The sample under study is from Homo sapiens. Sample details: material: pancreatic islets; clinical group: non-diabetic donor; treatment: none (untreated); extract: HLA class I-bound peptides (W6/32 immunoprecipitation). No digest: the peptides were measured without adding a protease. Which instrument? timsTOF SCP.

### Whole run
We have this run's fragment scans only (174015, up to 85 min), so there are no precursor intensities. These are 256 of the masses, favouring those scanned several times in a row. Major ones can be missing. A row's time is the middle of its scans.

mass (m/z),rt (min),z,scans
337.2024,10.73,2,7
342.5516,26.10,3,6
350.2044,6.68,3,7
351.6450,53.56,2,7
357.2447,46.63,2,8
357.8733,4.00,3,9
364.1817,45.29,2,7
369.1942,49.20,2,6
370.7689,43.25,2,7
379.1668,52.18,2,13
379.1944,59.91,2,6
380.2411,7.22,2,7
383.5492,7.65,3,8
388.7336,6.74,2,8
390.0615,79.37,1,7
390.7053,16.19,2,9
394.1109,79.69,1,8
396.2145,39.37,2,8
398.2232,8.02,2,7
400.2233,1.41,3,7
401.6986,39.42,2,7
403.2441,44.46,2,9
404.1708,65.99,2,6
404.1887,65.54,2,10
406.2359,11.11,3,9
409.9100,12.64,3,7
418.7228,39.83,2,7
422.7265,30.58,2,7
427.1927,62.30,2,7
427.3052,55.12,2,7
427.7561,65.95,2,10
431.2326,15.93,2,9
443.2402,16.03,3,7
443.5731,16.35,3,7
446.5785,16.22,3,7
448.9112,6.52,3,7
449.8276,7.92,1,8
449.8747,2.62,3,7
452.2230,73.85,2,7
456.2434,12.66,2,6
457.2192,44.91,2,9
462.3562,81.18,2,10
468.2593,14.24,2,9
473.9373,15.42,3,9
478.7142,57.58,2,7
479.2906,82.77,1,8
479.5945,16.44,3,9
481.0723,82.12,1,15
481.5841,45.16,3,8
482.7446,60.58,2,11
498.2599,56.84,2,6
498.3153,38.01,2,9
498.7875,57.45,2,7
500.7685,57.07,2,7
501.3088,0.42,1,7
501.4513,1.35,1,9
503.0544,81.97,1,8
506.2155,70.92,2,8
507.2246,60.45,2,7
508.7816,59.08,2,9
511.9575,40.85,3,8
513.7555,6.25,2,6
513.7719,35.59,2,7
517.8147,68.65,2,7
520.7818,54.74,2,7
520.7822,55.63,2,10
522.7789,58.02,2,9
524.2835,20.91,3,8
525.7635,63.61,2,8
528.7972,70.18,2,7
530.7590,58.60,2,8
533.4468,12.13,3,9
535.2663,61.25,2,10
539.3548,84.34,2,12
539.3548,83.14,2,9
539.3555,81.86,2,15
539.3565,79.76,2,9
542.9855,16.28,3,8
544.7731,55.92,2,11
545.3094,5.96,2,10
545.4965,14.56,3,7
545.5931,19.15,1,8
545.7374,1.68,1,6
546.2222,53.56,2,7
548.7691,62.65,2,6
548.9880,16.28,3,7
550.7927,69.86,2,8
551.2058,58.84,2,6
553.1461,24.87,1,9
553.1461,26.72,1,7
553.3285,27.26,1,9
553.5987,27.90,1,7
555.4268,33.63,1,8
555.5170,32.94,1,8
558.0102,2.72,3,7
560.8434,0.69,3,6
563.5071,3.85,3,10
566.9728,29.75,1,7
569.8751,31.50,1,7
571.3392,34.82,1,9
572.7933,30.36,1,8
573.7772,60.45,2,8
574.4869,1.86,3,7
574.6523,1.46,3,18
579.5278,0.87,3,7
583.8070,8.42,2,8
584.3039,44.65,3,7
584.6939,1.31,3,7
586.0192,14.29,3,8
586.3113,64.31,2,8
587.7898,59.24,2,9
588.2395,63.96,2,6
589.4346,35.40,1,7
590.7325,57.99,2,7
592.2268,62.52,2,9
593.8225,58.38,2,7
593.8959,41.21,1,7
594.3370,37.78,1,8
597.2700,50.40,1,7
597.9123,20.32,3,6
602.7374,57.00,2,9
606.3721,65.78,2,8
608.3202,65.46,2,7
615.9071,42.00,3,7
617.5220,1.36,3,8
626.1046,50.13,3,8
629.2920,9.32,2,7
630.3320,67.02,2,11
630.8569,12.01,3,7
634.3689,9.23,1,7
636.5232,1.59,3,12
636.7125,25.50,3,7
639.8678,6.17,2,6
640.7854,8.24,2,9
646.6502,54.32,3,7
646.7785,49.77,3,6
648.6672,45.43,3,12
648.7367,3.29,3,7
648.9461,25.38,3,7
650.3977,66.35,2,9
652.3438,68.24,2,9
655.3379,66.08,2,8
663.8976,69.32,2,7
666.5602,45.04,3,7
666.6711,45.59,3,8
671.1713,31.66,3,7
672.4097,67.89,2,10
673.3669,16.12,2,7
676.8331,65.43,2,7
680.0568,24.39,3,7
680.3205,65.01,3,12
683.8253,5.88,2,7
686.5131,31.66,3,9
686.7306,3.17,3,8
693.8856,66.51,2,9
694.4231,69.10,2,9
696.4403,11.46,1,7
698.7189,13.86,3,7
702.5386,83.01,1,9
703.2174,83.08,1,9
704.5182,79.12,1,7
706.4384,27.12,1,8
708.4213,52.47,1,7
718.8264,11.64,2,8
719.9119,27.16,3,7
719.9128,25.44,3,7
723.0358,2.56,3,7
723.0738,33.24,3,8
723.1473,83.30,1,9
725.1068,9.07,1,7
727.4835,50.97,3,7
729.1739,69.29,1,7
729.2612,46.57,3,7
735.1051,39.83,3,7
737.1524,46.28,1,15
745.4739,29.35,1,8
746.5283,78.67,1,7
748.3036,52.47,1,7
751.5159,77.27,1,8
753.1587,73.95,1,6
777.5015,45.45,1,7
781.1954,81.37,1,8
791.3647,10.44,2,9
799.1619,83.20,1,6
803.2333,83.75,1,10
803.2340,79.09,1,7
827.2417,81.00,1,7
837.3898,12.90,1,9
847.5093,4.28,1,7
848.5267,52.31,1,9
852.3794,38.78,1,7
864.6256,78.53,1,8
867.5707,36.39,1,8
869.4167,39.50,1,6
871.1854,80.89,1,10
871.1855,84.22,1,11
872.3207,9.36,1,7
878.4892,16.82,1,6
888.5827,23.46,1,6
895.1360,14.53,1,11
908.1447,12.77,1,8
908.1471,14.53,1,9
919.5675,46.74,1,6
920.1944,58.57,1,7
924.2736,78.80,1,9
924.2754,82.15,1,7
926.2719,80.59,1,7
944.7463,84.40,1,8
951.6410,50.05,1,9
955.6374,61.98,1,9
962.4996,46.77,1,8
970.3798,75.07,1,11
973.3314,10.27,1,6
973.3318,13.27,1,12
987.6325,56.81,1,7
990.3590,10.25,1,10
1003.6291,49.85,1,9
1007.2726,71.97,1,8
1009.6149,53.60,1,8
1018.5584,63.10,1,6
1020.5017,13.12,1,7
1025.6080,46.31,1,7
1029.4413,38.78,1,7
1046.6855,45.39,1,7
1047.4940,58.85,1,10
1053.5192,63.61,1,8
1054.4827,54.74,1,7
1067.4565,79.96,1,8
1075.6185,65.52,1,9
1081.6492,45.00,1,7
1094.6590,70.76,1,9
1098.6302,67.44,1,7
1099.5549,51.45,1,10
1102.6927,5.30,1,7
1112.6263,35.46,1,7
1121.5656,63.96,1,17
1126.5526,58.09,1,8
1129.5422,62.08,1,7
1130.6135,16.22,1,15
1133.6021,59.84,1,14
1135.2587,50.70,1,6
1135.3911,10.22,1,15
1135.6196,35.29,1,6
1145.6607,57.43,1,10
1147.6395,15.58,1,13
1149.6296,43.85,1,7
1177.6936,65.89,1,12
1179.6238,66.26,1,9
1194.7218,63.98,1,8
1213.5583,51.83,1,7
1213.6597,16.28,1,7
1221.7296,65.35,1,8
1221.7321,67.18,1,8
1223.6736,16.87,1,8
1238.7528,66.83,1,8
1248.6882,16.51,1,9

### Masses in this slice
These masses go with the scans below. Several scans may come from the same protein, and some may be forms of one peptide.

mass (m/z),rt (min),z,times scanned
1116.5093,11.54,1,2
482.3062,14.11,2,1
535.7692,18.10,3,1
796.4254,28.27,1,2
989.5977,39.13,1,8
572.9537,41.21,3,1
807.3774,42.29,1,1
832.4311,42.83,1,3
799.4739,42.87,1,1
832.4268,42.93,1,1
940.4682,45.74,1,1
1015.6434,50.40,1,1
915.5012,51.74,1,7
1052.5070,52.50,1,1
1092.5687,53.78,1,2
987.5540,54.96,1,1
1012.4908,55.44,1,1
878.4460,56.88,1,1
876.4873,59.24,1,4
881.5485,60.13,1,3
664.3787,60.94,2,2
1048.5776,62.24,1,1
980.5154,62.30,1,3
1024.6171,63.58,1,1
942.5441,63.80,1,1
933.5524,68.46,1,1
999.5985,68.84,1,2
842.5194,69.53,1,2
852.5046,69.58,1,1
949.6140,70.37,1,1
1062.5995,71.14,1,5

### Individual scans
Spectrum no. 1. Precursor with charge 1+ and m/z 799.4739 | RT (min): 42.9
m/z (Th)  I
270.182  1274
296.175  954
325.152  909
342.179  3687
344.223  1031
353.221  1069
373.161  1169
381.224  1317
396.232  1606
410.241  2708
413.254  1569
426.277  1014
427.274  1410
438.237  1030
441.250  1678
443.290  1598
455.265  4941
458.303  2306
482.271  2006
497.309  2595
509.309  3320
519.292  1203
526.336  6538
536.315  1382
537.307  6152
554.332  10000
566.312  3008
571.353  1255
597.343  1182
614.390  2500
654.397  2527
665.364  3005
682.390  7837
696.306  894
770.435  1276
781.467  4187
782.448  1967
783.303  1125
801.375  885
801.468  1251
Top hit: GQGVLVQV
Posterior probability: 0.90
Runners-up: nothing close
From: Exosome complex component RRP4 (EXOSC2, Q13868)
Fragment ions: int GVL at 270.18, b4-NH3 at 325.15, b4 at 342.18, a5 at 427.27, b5-NH3 at 438.24, b5 at 455.27, y4 at 458.30, a6 at 526.34, b6-NH3 at 537.31, b6 at 554.33, y6 at 614.39, a7 at 654.40, b7-NH3 at 665.36, b7 at 682.39, prec-H2O at 781.47, prec-NH3 at 782.45

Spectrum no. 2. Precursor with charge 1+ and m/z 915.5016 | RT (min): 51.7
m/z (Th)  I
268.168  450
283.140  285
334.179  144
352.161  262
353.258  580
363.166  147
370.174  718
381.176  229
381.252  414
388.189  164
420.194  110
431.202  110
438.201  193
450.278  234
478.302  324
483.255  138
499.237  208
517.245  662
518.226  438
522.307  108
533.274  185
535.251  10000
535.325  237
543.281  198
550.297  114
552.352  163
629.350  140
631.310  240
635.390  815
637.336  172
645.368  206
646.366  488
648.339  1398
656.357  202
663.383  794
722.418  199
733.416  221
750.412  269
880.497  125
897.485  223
Top hit: GPLLPGQSF
Posterior probability: 0.99
Runners-up: nothing close
From: Protein transport protein Sec24C (SEC24C, P53992)
Fragment ions: b3 at 268.17, int PGQ at 283.14, a4 at 353.26, y3-H2O at 363.17, int PGQS at 370.17, y3 at 381.18, b4 at 381.25, y4-H2O at 420.19, y4 at 438.20, b5 at 478.30, y5-H2O at 517.25, y5-NH3 at 518.23, y5 at 535.25, b6 at 535.33, y6-NH3 at 631.31, a7 at 635.39, b7-H2O at 645.37, b7-NH3 at 646.37, y6 at 648.34, b7 at 663.38, a8 at 722.42, b8 at 750.41, prec-H2O at 897.49

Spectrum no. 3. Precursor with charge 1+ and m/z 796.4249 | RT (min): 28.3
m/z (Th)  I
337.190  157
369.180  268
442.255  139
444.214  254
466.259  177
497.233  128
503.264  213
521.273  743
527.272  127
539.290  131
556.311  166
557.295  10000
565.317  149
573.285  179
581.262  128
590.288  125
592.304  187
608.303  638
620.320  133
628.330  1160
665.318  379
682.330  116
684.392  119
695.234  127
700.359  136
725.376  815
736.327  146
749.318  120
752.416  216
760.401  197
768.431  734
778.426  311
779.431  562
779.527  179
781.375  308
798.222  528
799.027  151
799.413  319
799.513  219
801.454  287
Top hit: APAPPSSGL
Posterior probability: 0.99
Runners-up: nothing close
From: Protein transport protein Sec24C (SEC24C, P53992)
Fragment ions: b4 at 337.19, int PPSS at 369.18, b6-H2O at 503.26, b6 at 521.27, y6-H2O at 539.29, y6 at 557.30, b7-H2O at 590.29, b7 at 608.30, y7 at 628.33, b8 at 665.32, y8 at 725.38, prec-H2O at 778.43

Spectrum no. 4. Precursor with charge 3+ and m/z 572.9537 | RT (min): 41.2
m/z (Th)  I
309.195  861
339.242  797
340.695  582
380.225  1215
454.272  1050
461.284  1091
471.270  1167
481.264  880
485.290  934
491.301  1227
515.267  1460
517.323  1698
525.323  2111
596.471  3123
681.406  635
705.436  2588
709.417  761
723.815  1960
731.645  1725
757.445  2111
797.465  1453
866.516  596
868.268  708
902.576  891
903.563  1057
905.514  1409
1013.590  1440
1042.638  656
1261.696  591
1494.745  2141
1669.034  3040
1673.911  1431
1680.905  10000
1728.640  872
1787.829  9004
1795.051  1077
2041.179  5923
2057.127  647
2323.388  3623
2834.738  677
Top hit: unknown

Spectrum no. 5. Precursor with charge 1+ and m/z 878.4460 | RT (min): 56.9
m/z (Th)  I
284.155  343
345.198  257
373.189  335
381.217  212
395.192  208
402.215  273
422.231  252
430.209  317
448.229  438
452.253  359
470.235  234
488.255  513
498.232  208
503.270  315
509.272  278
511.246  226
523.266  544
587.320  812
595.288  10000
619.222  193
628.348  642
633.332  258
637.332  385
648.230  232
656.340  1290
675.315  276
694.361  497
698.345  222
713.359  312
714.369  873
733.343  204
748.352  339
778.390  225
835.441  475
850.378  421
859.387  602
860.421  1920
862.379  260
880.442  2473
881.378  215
Top hit: SPVPAGFGF
Posterior probability: 0.99
Runners-up: nothing close
From: BRCA1-associated protein (BRAP, Q7Z569)
Fragment ions: b3 at 284.16, int PAGF at 373.19, b4 at 381.22, int PAGFG at 430.21, b5 at 452.25, y5 at 498.23, b6 at 509.27, y6 at 595.29, a7 at 628.35, b7 at 656.34, y7 at 694.36, b8 at 713.36, prec-H2O at 860.42

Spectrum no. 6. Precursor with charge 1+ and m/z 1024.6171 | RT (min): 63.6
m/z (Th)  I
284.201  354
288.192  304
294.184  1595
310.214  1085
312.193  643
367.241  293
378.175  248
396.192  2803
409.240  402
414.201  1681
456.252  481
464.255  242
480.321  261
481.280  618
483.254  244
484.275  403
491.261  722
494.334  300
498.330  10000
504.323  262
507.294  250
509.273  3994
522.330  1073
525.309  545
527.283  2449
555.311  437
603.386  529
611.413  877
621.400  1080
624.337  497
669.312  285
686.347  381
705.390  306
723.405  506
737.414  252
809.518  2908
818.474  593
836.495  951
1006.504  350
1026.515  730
Top hit: SQPTIPIVGI
Posterior probability: 0.99
Runners-up: nothing close
From: HLA class I histocompatibility antigen, A alpha chain (HLA-A, P04439) (or a close relative)
Fragment ions: y3 at 288.19, int PTI-H2O at 294.18, int PIV at 310.21, int PTI at 312.19, int PIVG at 367.24, int PTIP at 409.24, b4 at 414.20, y5 at 498.33, b5-H2O at 509.27, int PTIPI at 522.33, b5 at 527.28, y6 at 611.41, int PTIPIV at 621.40, b6 at 624.34, b7 at 737.41, y8 at 809.52, b8-H2O at 818.47, b8 at 836.50

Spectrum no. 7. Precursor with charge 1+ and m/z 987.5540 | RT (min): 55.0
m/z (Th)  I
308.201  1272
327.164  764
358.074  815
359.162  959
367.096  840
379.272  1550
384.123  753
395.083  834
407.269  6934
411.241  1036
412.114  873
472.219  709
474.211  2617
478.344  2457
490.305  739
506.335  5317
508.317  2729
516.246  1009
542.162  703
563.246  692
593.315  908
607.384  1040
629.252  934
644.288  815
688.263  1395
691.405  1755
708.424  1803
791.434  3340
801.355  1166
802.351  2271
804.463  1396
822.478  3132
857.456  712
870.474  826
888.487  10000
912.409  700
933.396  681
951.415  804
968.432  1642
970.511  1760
Top hit: VPPLVTTNF
Posterior probability: 0.99
Runners-up: nothing close
From: Protein transport protein Sec24C (SEC24C, P53992)
Fragment ions: int PPL at 308.20, a4 at 379.27, b4 at 407.27, a5 at 478.34, b5 at 506.34, int PPLVT at 508.32, b6 at 607.38, b7 at 708.42, y7 at 791.43, b8-H2O at 804.46, b8 at 822.48, y8-H2O at 870.47, y8 at 888.49

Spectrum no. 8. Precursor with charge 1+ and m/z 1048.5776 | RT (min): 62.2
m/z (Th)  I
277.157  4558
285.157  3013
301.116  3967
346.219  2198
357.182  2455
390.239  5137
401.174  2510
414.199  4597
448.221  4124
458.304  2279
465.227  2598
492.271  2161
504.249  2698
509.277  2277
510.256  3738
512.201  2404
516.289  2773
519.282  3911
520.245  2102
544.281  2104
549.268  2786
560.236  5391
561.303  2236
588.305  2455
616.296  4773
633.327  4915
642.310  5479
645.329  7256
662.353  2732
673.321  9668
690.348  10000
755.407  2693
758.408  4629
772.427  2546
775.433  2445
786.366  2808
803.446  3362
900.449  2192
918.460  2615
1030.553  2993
Top hit: YLLENGLNL
Posterior probability: 0.99
Runners-up: nothing close
From: Protein transport protein Sec24C (SEC24C, P53992)
Fragment ions: b2 at 277.16, int NGL at 285.16, int ENG at 301.12, int LEN at 357.18, b3 at 390.24, int LENG at 414.20, b4 at 519.28, b5-NH3 at 616.30, b5 at 633.33, y6-NH3 at 642.31, a6 at 662.35, b6-NH3 at 673.32, b6 at 690.35, y7-NH3 at 755.41, y7 at 772.43, a7 at 775.43, b7 at 803.45, b8-NH3 at 900.45, prec-H2O at 1030.55

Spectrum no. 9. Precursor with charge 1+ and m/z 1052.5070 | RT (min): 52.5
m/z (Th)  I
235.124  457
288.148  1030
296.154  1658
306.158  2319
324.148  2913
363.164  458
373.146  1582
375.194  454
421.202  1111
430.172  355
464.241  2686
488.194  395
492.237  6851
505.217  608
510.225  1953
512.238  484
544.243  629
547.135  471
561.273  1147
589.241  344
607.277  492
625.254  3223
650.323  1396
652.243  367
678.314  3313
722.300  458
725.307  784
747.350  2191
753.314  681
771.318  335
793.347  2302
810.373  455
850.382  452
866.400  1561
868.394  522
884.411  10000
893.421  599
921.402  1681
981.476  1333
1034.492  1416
Top hit: APHWWDQL
Posterior probability: 0.99
Runners-up: nothing close
From: Alkaline ceramidase 2 (ACER2, Q5QJU3)
Fragment ions: int PH at 235.12, int HW-CO at 296.15, b3 at 306.16, int HW at 324.15, y3 at 375.19, int PHW at 421.20, int WDQ at 430.17, a4 at 464.24, int WWD at 488.19, b4 at 492.24, int HWW at 510.23, y4-NH3 at 544.24, y4 at 561.27, int PHWW at 607.28, int HWWD at 625.25, a5 at 650.32, b5 at 678.31, int PHWWD at 722.30, y5 at 747.35, b6 at 793.35, y6-H2O at 866.40, y6 at 884.41, a7 at 893.42, b7 at 921.40, y7 at 981.48, prec-H2O at 1034.49

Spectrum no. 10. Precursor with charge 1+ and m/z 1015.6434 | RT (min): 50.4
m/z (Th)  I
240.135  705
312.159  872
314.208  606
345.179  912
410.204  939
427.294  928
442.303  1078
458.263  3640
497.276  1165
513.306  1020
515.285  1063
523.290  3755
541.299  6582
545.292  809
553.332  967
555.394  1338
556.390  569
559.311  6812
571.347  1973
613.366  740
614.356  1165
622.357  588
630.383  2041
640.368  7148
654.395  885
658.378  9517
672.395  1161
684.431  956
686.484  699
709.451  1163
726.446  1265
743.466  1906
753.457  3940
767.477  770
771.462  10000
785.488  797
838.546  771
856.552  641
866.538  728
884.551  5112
Top hit: LSEKTVLLL
Posterior probability: 0.95
Runners-up: nothing close
From: CD59 glycoprotein (CD59, P13987)
Fragment ions: int TVL at 314.21, int SEK at 345.18, int TVLL at 427.29, int KTVL at 442.30, b4 at 458.26, b5-H2O at 541.30, b5 at 559.31, a6 at 630.38, b6-H2O at 640.37, b6 at 658.38, y6 at 686.48, a7 at 743.47, b7-H2O at 753.46, b7 at 771.46, a8 at 856.55, b8-H2O at 866.54, b8 at 884.55

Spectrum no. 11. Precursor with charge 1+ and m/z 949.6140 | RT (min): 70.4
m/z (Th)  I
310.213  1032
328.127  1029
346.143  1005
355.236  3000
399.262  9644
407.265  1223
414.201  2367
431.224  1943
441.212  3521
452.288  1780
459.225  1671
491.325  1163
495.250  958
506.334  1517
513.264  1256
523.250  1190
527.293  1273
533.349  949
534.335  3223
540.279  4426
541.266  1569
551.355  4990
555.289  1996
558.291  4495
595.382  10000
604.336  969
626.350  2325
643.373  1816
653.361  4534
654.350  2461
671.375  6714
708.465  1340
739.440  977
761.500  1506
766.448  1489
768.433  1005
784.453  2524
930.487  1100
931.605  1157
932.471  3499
Top hit: QLLPVPIAV
Posterior probability: 0.90
Runners-up: LQLPVPIAV, 0.05
The order of two neighbouring residues is in doubt.
From: Transmembrane protein 245 (TMEM245, Q9H330)
Fragment ions under the best match: int LPV at 310.21, b3 at 355.24, y4 at 399.26, int LPVP at 407.27, b4 at 452.29, b5-H2O at 533.35, b5-NH3 at 534.34, b5 at 551.36, y6 at 595.38, y7 at 708.47, b7 at 761.50, prec-H2O at 931.61

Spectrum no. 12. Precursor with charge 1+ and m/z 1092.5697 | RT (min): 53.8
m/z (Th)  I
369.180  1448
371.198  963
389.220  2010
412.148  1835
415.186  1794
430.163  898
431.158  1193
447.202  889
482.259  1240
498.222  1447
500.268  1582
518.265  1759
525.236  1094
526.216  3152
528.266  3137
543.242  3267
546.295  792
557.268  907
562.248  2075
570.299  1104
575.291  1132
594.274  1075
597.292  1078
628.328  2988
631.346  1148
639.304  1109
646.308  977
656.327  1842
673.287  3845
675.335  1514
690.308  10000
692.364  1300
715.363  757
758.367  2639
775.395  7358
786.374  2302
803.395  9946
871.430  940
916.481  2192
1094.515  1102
Top hit: FLQEGDLISA
Posterior probability: 0.99
Runners-up: nothing close
From: Exosome complex component RRP4 (EXOSC2, Q13868)
Fragment ions: int LQE at 371.20, b3 at 389.22, int EGDL at 415.19, int QEGD at 430.16, y5-H2O at 500.27, b4 at 518.27, b5-H2O at 557.27, b5 at 575.29, b6-NH3 at 673.29, b6 at 690.31, a7 at 775.40, b7-NH3 at 786.37, b7 at 803.40, b8 at 916.48

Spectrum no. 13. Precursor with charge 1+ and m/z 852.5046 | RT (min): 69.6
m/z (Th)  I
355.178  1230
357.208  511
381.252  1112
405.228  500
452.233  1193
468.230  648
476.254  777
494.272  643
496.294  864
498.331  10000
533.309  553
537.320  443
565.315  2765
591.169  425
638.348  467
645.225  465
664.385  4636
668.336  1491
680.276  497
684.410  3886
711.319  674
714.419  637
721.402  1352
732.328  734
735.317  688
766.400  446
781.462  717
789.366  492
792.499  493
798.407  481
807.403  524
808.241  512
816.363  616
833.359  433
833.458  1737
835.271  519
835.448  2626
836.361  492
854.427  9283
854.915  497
Top hit: APWPIVGL
Posterior probability: 0.99
Runners-up: nothing close
From: Transmembrane protein 245 (TMEM245, Q9H330)
Fragment ions: b3 at 355.18, b4 at 452.23, int PWPI at 494.27, int WPIV at 496.29, y5 at 498.33, a5 at 537.32, b5 at 565.32, b6 at 664.39, y6 at 684.41, b7 at 721.40, y7 at 781.46

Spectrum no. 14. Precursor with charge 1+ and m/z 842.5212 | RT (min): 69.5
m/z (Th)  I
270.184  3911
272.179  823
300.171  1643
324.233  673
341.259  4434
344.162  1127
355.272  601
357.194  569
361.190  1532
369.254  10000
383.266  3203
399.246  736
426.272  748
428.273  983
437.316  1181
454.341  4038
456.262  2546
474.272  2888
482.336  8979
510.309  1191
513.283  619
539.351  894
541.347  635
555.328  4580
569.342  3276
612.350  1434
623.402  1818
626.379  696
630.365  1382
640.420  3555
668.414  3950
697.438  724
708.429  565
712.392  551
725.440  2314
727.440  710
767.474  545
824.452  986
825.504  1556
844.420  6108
Top hit: VLGVIWGV
Posterior probability: 0.99
Runners-up: nothing close
From: GEL complex subunit OPTI (RAB5IF, Q9BUV8)
Fragment ions: b3 at 270.18, int IW-CO at 272.18, int IW at 300.17, a4 at 341.26, int IWG at 357.19, y3 at 361.19, b4 at 369.25, int LGVI at 383.27, int VIW at 399.25, a5 at 454.34, y4-H2O at 456.26, y4 at 474.27, b5 at 482.34, y6 at 630.37, a6 at 640.42, b6 at 668.41, a7 at 697.44, b7 at 725.44, prec-NH3 at 825.50

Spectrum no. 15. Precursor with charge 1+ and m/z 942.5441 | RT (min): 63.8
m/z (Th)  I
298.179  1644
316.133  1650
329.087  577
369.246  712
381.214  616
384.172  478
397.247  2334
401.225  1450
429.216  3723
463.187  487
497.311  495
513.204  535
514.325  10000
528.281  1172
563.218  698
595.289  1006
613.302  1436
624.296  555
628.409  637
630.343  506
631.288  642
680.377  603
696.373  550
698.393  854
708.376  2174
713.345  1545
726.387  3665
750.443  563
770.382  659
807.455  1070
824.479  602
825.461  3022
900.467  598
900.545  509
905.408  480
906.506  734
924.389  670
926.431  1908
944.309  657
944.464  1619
Top hit: SPMIPSIVV
Posterior probability: 0.99
Runners-up: nothing close
From: Rac GTPase-activating protein 1 (RACGAP1, Q9H0H5)
Fragment ions: int IPS at 298.18, b3 at 316.13, int PSIV at 397.25, a4 at 401.23, b4 at 429.22, y5 at 514.33, b6-H2O at 595.29, b6 at 613.30, a7 at 698.39, b7-H2O at 708.38, b7 at 726.39, b8 at 825.46

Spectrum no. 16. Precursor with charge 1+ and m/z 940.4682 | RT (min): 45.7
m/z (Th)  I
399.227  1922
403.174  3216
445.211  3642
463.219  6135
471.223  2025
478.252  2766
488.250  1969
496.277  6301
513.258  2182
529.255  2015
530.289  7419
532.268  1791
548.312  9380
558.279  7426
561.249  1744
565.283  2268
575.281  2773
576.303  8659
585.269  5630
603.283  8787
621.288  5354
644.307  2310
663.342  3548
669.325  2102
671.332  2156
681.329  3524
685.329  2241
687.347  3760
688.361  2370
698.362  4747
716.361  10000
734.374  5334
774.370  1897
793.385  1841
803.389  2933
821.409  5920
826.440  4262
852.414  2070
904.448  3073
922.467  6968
Top hit: FLDSLSAST
Posterior probability: 0.99
Runners-up: nothing close
From: Sorting nexin-9 (SNX9, Q9Y5X1)
Fragment ions: b4-H2O at 445.21, b4 at 463.22, y5 at 478.25, a5 at 548.31, y6 at 565.28, b5 at 576.30, b6 at 663.34, b7-H2O at 716.36, b7 at 734.37, b8-H2O at 803.39, b8 at 821.41

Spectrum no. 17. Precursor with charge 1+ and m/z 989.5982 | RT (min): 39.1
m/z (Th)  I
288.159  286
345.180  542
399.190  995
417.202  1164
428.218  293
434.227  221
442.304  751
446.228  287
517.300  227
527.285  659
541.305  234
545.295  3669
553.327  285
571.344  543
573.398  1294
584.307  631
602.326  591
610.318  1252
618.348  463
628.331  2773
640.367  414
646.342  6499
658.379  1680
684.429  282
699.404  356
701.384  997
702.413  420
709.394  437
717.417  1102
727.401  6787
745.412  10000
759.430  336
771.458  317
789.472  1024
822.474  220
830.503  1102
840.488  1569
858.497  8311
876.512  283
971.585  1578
Top hit: SLSEKTVLL
Posterior probability: 0.99
Runners-up: nothing close
From: CD59 glycoprotein (CD59, P13987)
Fragment ions: b3 at 288.16, int SEK at 345.18, b4-H2O at 399.19, b4 at 417.20, int KTVL at 442.30, int SEKT at 446.23, a5 at 517.30, b5-H2O at 527.29, b5 at 545.30, y5 at 573.40, a6 at 618.35, b6-H2O at 628.33, b6 at 646.34, y6-H2O at 684.43, a7 at 717.42, b7-H2O at 727.40, b7 at 745.41, y7-H2O at 771.46, y7 at 789.47, a8 at 830.50, b8-H2O at 840.49, b8 at 858.50, prec-H2O at 971.59

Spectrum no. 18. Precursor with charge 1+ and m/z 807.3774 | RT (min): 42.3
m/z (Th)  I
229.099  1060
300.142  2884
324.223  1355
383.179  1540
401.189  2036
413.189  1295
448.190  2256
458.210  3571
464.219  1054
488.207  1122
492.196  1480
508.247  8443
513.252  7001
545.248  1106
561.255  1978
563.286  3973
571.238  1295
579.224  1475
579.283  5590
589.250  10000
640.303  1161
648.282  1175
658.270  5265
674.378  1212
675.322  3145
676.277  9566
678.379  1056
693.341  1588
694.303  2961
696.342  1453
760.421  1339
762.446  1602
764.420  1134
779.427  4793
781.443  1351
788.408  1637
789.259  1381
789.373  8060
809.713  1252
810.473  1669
Top hit: PMATGMSL
Posterior probability: 0.99
Runners-up: nothing close
From: O-phosphoseryl-tRNA(Sec) selenium transferase (SEPSECS, Q9HD40)
Fragment ions: b2 at 229.10, b3 at 300.14, b4-H2O at 383.18, b4 at 401.19, b5 at 458.21, y5 at 508.25, a6 at 561.26, b6-H2O at 571.24, y6 at 579.28, b6 at 589.25, a7 at 648.28, b7-H2O at 658.27, b7 at 676.28, prec-H2O at 789.37

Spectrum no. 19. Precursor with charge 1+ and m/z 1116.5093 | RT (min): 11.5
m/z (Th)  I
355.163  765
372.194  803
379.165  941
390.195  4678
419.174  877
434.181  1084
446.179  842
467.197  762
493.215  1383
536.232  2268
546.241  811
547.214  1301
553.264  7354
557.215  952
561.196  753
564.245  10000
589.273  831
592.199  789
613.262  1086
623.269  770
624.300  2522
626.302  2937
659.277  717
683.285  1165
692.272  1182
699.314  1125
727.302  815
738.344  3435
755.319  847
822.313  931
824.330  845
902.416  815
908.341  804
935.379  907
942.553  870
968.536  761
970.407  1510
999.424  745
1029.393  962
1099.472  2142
Top hit: SQYNAYNEK
Posterior probability: 0.99
Runners-up: nothing close
From: Methylsterol monooxygenase 1 (MSMO1, Q15800)
Fragment ions: y3-H2O at 372.19, b3 at 379.17, y3 at 390.20, b4 at 493.22, y4-NH3 at 536.23, b5-H2O at 546.24, b5-NH3 at 547.21, y4 at 553.26, b5 at 564.25, y5 at 624.30, a6 at 699.31, b6 at 727.30, y6 at 738.34, b7-NH3 at 824.33, b8 at 970.41, prec-NH3 at 1099.47

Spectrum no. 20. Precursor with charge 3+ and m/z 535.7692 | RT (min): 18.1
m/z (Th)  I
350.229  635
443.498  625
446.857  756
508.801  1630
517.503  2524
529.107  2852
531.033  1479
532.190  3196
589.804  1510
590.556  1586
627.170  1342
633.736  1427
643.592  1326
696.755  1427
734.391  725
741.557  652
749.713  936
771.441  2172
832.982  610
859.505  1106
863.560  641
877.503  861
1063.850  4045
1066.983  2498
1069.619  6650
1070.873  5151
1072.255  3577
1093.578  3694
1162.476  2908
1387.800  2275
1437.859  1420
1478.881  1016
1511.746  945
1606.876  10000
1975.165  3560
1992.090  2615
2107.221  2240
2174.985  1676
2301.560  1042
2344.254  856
Top hit: unknown

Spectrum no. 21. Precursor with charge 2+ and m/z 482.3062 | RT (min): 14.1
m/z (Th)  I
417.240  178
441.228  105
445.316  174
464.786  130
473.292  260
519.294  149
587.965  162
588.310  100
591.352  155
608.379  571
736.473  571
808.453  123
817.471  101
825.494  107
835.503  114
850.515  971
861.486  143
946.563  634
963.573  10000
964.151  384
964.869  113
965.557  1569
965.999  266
Top hit: LNKYLKGK
Posterior probability: 0.99
Runners-up: nothing close
From: Nicotinamide phosphoribosyltransferase (NAMPT, P43490)
Fragment ions: y4 at 445.32, b4 at 519.29, y5-NH3 at 591.35, y5 at 608.38, y6 at 736.47, y7 at 850.52

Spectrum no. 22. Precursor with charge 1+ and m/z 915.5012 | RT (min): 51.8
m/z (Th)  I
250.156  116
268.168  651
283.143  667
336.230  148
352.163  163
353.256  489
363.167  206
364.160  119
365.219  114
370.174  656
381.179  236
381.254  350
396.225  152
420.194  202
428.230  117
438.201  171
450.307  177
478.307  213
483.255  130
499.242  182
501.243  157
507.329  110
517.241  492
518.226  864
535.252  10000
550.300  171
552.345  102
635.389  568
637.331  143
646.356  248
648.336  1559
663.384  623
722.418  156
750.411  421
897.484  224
The same precursor as scan 2 and at about the same time. The peaks in common include scan 2's b4, b5, b7, b8, y3, y4, y5 and y6.
Top hit: GPLLPGQSF
Posterior probability: 0.99
Runners-up: nothing close
From: Protein transport protein Sec24C (SEC24C, P53992)
Fragment ions: b3 at 268.17, int PGQ at 283.14, a4 at 353.26, y3-H2O at 363.17, int PGQS at 370.17, y3 at 381.18, b4 at 381.25, int LPGQ at 396.23, y4-H2O at 420.19, y4 at 438.20, a5 at 450.31, b5 at 478.31, y5-H2O at 517.24, y5-NH3 at 518.23, y5 at 535.25, a7 at 635.39, b7-NH3 at 646.36, y6 at 648.34, b7 at 663.38, a8 at 722.42, b8 at 750.41, prec-H2O at 897.48

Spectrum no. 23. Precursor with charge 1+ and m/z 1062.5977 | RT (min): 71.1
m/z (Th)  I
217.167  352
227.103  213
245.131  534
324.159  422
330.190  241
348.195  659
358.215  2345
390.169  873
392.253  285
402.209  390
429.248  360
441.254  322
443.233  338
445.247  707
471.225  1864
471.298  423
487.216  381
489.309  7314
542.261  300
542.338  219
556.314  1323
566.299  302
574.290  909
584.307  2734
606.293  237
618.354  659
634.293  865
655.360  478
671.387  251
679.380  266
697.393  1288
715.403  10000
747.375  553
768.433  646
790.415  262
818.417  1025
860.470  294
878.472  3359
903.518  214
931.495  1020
Top hit: AIYPEPFLI
Posterior probability: 0.99
Runners-up: nothing close
From: U2 snRNP-associated SURP motif-containing protein (U2SURP, O15042)
Fragment ions: int PE at 227.10, int PF at 245.13, int PEP at 324.16, b3 at 348.20, int PFL at 358.22, int YPE at 390.17, y3 at 392.25, b4 at 445.25, int PEPF at 471.23, y4-H2O at 471.30, int YPEP at 487.22, y4 at 489.31, b5 at 574.29, int PEPFL at 584.31, y5 at 618.35, y6-H2O at 697.39, y6 at 715.40, a7 at 790.42, b7 at 818.42, y7-H2O at 860.47, y7 at 878.47, b8 at 931.50

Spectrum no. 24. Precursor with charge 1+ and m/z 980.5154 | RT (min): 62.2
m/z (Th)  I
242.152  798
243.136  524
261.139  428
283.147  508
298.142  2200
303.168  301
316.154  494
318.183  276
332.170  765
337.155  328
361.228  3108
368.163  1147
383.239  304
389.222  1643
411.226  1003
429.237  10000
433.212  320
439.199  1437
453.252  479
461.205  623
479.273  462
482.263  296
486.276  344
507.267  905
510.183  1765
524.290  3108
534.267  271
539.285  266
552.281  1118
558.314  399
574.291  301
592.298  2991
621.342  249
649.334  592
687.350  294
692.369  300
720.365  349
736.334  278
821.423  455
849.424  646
Top hit: ALGFYPAEI
Posterior probability: 0.98
Runners-up: nothing close
From: HLA class I histocompatibility antigen, A alpha chain (HLA-A, P04439) (or a close relative)
Fragment ions: b3 at 242.15, y2-H2O at 243.14, y2 at 261.14, int PAE at 298.14, int LGF at 318.18, y3 at 332.17, a4 at 361.23, int GFY at 368.16, b4 at 389.22, y4-H2O at 411.23, y4 at 429.24, int YPAE at 461.21, a5 at 524.29, b5-H2O at 534.27, b5 at 552.28, y5-H2O at 574.29, y5 at 592.30, a6 at 621.34, b6 at 649.33, a7 at 692.37, b7 at 720.37, a8 at 821.42, b8 at 849.42

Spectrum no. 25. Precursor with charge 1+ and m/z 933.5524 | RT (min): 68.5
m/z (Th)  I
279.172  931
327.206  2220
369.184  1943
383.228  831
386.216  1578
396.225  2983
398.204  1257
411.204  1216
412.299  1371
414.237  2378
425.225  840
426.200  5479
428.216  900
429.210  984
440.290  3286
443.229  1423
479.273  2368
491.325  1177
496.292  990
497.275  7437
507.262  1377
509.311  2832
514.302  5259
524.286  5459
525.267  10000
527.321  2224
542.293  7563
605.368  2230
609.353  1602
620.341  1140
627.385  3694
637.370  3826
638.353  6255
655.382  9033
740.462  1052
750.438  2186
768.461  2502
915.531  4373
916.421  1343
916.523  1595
Top hit: QSIGGVILF
Posterior probability: 0.99
Runners-up: nothing close
From: Fructose-bisphosphate aldolase B (ALDOB, P05062)
Fragment ions: y2 at 279.17, int IGGV at 327.21, b4-NH3 at 369.18, b5-H2O at 425.23, b5-NH3 at 426.20, b5 at 443.23, y4 at 491.33, a6 at 514.30, b6-H2O at 524.29, b6-NH3 at 525.27, b6 at 542.29, y6 at 605.37, a7 at 627.39, b7-H2O at 637.37, b7-NH3 at 638.35, b7 at 655.38, a8 at 740.46, b8 at 768.46, prec-H2O at 915.53, prec-NH3 at 916.52

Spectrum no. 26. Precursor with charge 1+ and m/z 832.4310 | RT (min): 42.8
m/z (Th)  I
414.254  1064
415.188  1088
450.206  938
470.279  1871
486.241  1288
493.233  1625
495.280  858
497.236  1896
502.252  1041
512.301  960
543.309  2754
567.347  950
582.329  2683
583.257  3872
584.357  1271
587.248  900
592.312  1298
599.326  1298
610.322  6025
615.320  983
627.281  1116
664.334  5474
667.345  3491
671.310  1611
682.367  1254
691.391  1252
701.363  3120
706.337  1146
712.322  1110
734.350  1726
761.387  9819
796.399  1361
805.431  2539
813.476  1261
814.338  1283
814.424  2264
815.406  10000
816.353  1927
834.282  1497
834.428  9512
Top hit: APPSSGLGF
Posterior probability: 0.99
Runners-up: nothing close
From: Protein transport protein Sec24C (SEC24C, P53992)
Fragment ions: b6 at 497.24, a7 at 582.33, b7-H2O at 592.31, b7 at 610.32, y7 at 664.33, b8 at 667.35, y8 at 761.39

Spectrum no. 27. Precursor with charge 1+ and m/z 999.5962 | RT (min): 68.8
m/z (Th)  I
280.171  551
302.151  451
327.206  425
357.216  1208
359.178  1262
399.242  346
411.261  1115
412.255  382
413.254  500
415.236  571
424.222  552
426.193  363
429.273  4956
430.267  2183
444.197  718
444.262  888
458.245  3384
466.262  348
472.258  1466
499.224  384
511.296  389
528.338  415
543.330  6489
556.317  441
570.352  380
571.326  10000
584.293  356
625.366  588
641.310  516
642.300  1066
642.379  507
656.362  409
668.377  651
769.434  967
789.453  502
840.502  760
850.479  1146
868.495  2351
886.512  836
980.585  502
Top hit: LPFGGVPTVL
Posterior probability: 0.99
Runners-up: nothing close
From: Mechanosensitive cation channel TMEM63B (TMEM63B, Q5T3F8)
Fragment ions: int PFG at 302.15, int PFGG at 359.18, y4-H2O at 411.26, b4 at 415.24, y4 at 429.27, a5 at 444.26, int PFGGV at 458.25, b5 at 472.26, y5 at 528.34, a6 at 543.33, b6 at 571.33, y7 at 642.38, b7 at 668.38, b8 at 769.43, y8 at 789.45, a9 at 840.50, b9-H2O at 850.48, b9 at 868.50, y9 at 886.51

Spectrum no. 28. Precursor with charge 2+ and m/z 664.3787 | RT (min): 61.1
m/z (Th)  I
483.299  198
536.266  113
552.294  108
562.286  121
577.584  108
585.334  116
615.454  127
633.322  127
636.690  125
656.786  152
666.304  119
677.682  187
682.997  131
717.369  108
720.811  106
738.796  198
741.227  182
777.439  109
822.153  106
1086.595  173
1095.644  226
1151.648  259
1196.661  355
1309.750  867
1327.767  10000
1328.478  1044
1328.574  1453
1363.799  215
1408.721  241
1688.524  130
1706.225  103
Top hit: KILDDLFLHTL
Posterior probability: 0.85
Runners-up: nothing close
From: Arginine--tRNA ligase, cytoplasmic (RARS1, P54136)
Fragment ions: y4 at 483.30, b5 at 585.33, y9 at 1086.60, b9 at 1095.64, b10 at 1196.66, prec at 1327.77

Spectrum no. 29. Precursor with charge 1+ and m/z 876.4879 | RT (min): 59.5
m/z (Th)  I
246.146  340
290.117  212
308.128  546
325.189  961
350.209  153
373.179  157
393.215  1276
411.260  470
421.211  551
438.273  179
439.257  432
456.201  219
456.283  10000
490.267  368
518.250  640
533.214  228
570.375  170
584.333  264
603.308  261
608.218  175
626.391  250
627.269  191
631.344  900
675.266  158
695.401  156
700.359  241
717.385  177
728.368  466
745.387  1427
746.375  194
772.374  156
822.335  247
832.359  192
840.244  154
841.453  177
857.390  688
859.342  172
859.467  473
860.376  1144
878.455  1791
Top hit: YSGIPLNL
Posterior probability: 0.98
Runners-up: nothing close
From: Gamma-aminobutyric acid receptor subunit beta-1 (GABRB1, P18505) (or a close relative)
Fragment ions: y2 at 246.15, b3 at 308.13, int PLN at 325.19, a4 at 393.22, b4 at 421.21, y4-H2O at 438.27, y4-NH3 at 439.26, y4 at 456.28, a5 at 490.27, b5 at 518.25, y6 at 626.39, b6 at 631.34, y7-H2O at 695.40, b7-NH3 at 728.37, b7 at 745.39, prec-NH3 at 859.47

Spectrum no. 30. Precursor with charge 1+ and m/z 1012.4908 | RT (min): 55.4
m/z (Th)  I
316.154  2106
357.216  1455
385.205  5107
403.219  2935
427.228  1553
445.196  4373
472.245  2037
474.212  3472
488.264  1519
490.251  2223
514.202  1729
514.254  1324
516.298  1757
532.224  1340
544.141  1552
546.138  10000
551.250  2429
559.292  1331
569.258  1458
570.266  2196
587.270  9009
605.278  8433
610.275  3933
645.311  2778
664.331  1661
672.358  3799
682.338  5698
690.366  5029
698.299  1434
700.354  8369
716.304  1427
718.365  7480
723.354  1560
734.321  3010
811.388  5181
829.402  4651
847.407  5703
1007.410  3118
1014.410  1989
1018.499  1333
Top hit: TTSISDLEF
Posterior probability: 0.99
Runners-up: nothing close
From: Protein arginine N-methyltransferase 3 (PRMT3, O60678)
Fragment ions: int ISD at 316.15, b4-H2O at 385.21, b4 at 403.22, int SDLE at 445.20, b5-H2O at 472.25, b5 at 490.25, b6-H2O at 587.27, b6 at 605.28, y5 at 610.28, a7 at 690.37, b7-H2O at 700.35, b7 at 718.37, y6 at 723.35, b8-H2O at 829.40, b8 at 847.41

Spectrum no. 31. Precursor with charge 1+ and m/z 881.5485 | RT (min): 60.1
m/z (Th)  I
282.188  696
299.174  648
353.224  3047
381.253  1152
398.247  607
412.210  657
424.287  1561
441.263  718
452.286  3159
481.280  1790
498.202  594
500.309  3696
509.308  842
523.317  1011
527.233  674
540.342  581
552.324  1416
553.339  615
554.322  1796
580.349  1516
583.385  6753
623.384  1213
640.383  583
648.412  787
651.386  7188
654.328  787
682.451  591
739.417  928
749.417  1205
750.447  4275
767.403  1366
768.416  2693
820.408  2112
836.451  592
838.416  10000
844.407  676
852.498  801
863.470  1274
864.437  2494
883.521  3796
Top hit: AQVPLAAVI
Posterior probability: 0.99
Runners-up: nothing close
From: Protein transport protein Sec24C (SEC24C, P53992)
Fragment ions: int PLA at 282.19, b3 at 299.17, int PLAA at 353.22, int VPLA at 381.25, int PLAAV at 452.29, b5 at 509.31, b6 at 580.35, y6 at 583.39, a7 at 623.38, b7 at 651.39, y7 at 682.45, b8 at 750.45

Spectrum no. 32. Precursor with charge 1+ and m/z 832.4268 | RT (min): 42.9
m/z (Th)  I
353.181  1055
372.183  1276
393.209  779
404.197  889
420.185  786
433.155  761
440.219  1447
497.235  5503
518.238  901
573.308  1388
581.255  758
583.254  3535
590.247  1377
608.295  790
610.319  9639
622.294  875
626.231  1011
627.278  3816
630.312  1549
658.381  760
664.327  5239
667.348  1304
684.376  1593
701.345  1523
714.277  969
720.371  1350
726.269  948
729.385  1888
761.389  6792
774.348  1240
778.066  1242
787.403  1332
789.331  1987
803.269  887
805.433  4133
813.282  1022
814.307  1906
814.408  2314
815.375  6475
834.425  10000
Same precursor as scan 26 and at about the same time. Recurring here: that scan's b6, b7, b8, y7 and y8.
Top hit: APPSSGLGF
Posterior probability: 0.99
Runners-up: nothing close
From: Protein transport protein Sec24C (SEC24C, P53992)
Fragment ions: b4 at 353.18, y4 at 393.21, b5 at 440.22, b6 at 497.24, b7 at 610.32, y7 at 664.33, b8 at 667.35, y8 at 761.39, prec-H2O at 814.41, prec-NH3 at 815.38

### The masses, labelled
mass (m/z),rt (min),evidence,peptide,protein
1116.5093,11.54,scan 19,SQYNAYNEK,MSMO1
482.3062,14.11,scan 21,LNKYLKGK,NAMPT
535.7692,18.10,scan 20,unknown,-
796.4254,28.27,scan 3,APAPPSSGL,SEC24C
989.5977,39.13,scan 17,SLSEKTVLL,CD59
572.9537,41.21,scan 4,unknown,-
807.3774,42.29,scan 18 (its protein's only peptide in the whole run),PMATGMSL,SEPSECS (rests on one peptide)
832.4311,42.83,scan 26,APPSSGLGF,SEC24C
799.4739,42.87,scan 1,GQGVLVQV,EXOSC2
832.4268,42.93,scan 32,APPSSGLGF,SEC24C
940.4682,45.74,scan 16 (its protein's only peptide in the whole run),FLDSLSAST,SNX9 (rests on one peptide)
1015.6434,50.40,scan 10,LSEKTVLLL,CD59
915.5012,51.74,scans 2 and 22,GPLLPGQSF,SEC24C
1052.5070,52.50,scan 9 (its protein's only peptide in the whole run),APHWWDQL,ACER2 (rests on one peptide)
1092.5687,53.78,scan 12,FLQEGDLISA,EXOSC2
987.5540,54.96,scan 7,VPPLVTTNF,SEC24C
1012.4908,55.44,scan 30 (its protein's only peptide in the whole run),TTSISDLEF,PRMT3 (rests on one peptide)
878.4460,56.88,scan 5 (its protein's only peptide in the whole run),SPVPAGFGF,BRAP (rests on one peptide)
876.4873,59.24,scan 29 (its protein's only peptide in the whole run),YSGIPLNL,GABRB1 (or a close relative) (rests on one peptide)
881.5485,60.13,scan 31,AQVPLAAVI,SEC24C
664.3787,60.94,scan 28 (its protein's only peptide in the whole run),KILDDLFLHTL,RARS1 (rests on one peptide)
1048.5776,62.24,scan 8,YLLENGLNL,SEC24C
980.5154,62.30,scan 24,ALGFYPAEI,HLA-A (or a close relative)
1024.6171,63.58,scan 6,SQPTIPIVGI,HLA-A (or a close relative)
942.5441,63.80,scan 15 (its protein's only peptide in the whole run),SPMIPSIVV,RACGAP1 (rests on one peptide)
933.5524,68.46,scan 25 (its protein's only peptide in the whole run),QSIGGVILF,ALDOB (rests on one peptide)
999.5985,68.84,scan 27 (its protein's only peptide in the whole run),LPFGGVPTVL,TMEM63B (rests on one peptide)
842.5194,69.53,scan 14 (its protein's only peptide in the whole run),VLGVIWGV,RAB5IF (rests on one peptide)
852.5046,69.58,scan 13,APWPIVGL,TMEM245
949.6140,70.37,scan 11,QLLPVPIAV,TMEM245
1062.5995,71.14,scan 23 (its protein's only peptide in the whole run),AIYPEPFLI,U2SURP (rests on one peptide)

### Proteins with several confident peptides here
- Scans 1 and 12: 2 peptides of Exosome complex component RRP4 (EXOSC2, Q13868). These scans cover residues 134-143 and 167-174 of its 293 residues.
- Scans 2, 3, 7, 8, 22, 26, 31 and 32: 6 peptides of Protein transport protein Sec24C (SEC24C, P53992). These scans cover residues 150-160, 228-236, 353-361, 391-399 and 981-989 of its 1094 residues.
- Scans 6 and 24: 2 peptides of HLA class I histocompatibility antigen, A alpha chain (HLA-A, P04439). These scans cover residues 229-237 and 302-311 of its 365 residues. Each could also come from a close relative.
- Scans 10 and 17: 2 peptides of CD59 glycoprotein (CD59, P13987). These scans cover residues 106-115 of its 128 residues.
- Scans 11 and 13: 2 peptides of Transmembrane protein 245 (TMEM245, Q9H330). These scans cover residues 376-384 and 423-430 of its 879 residues.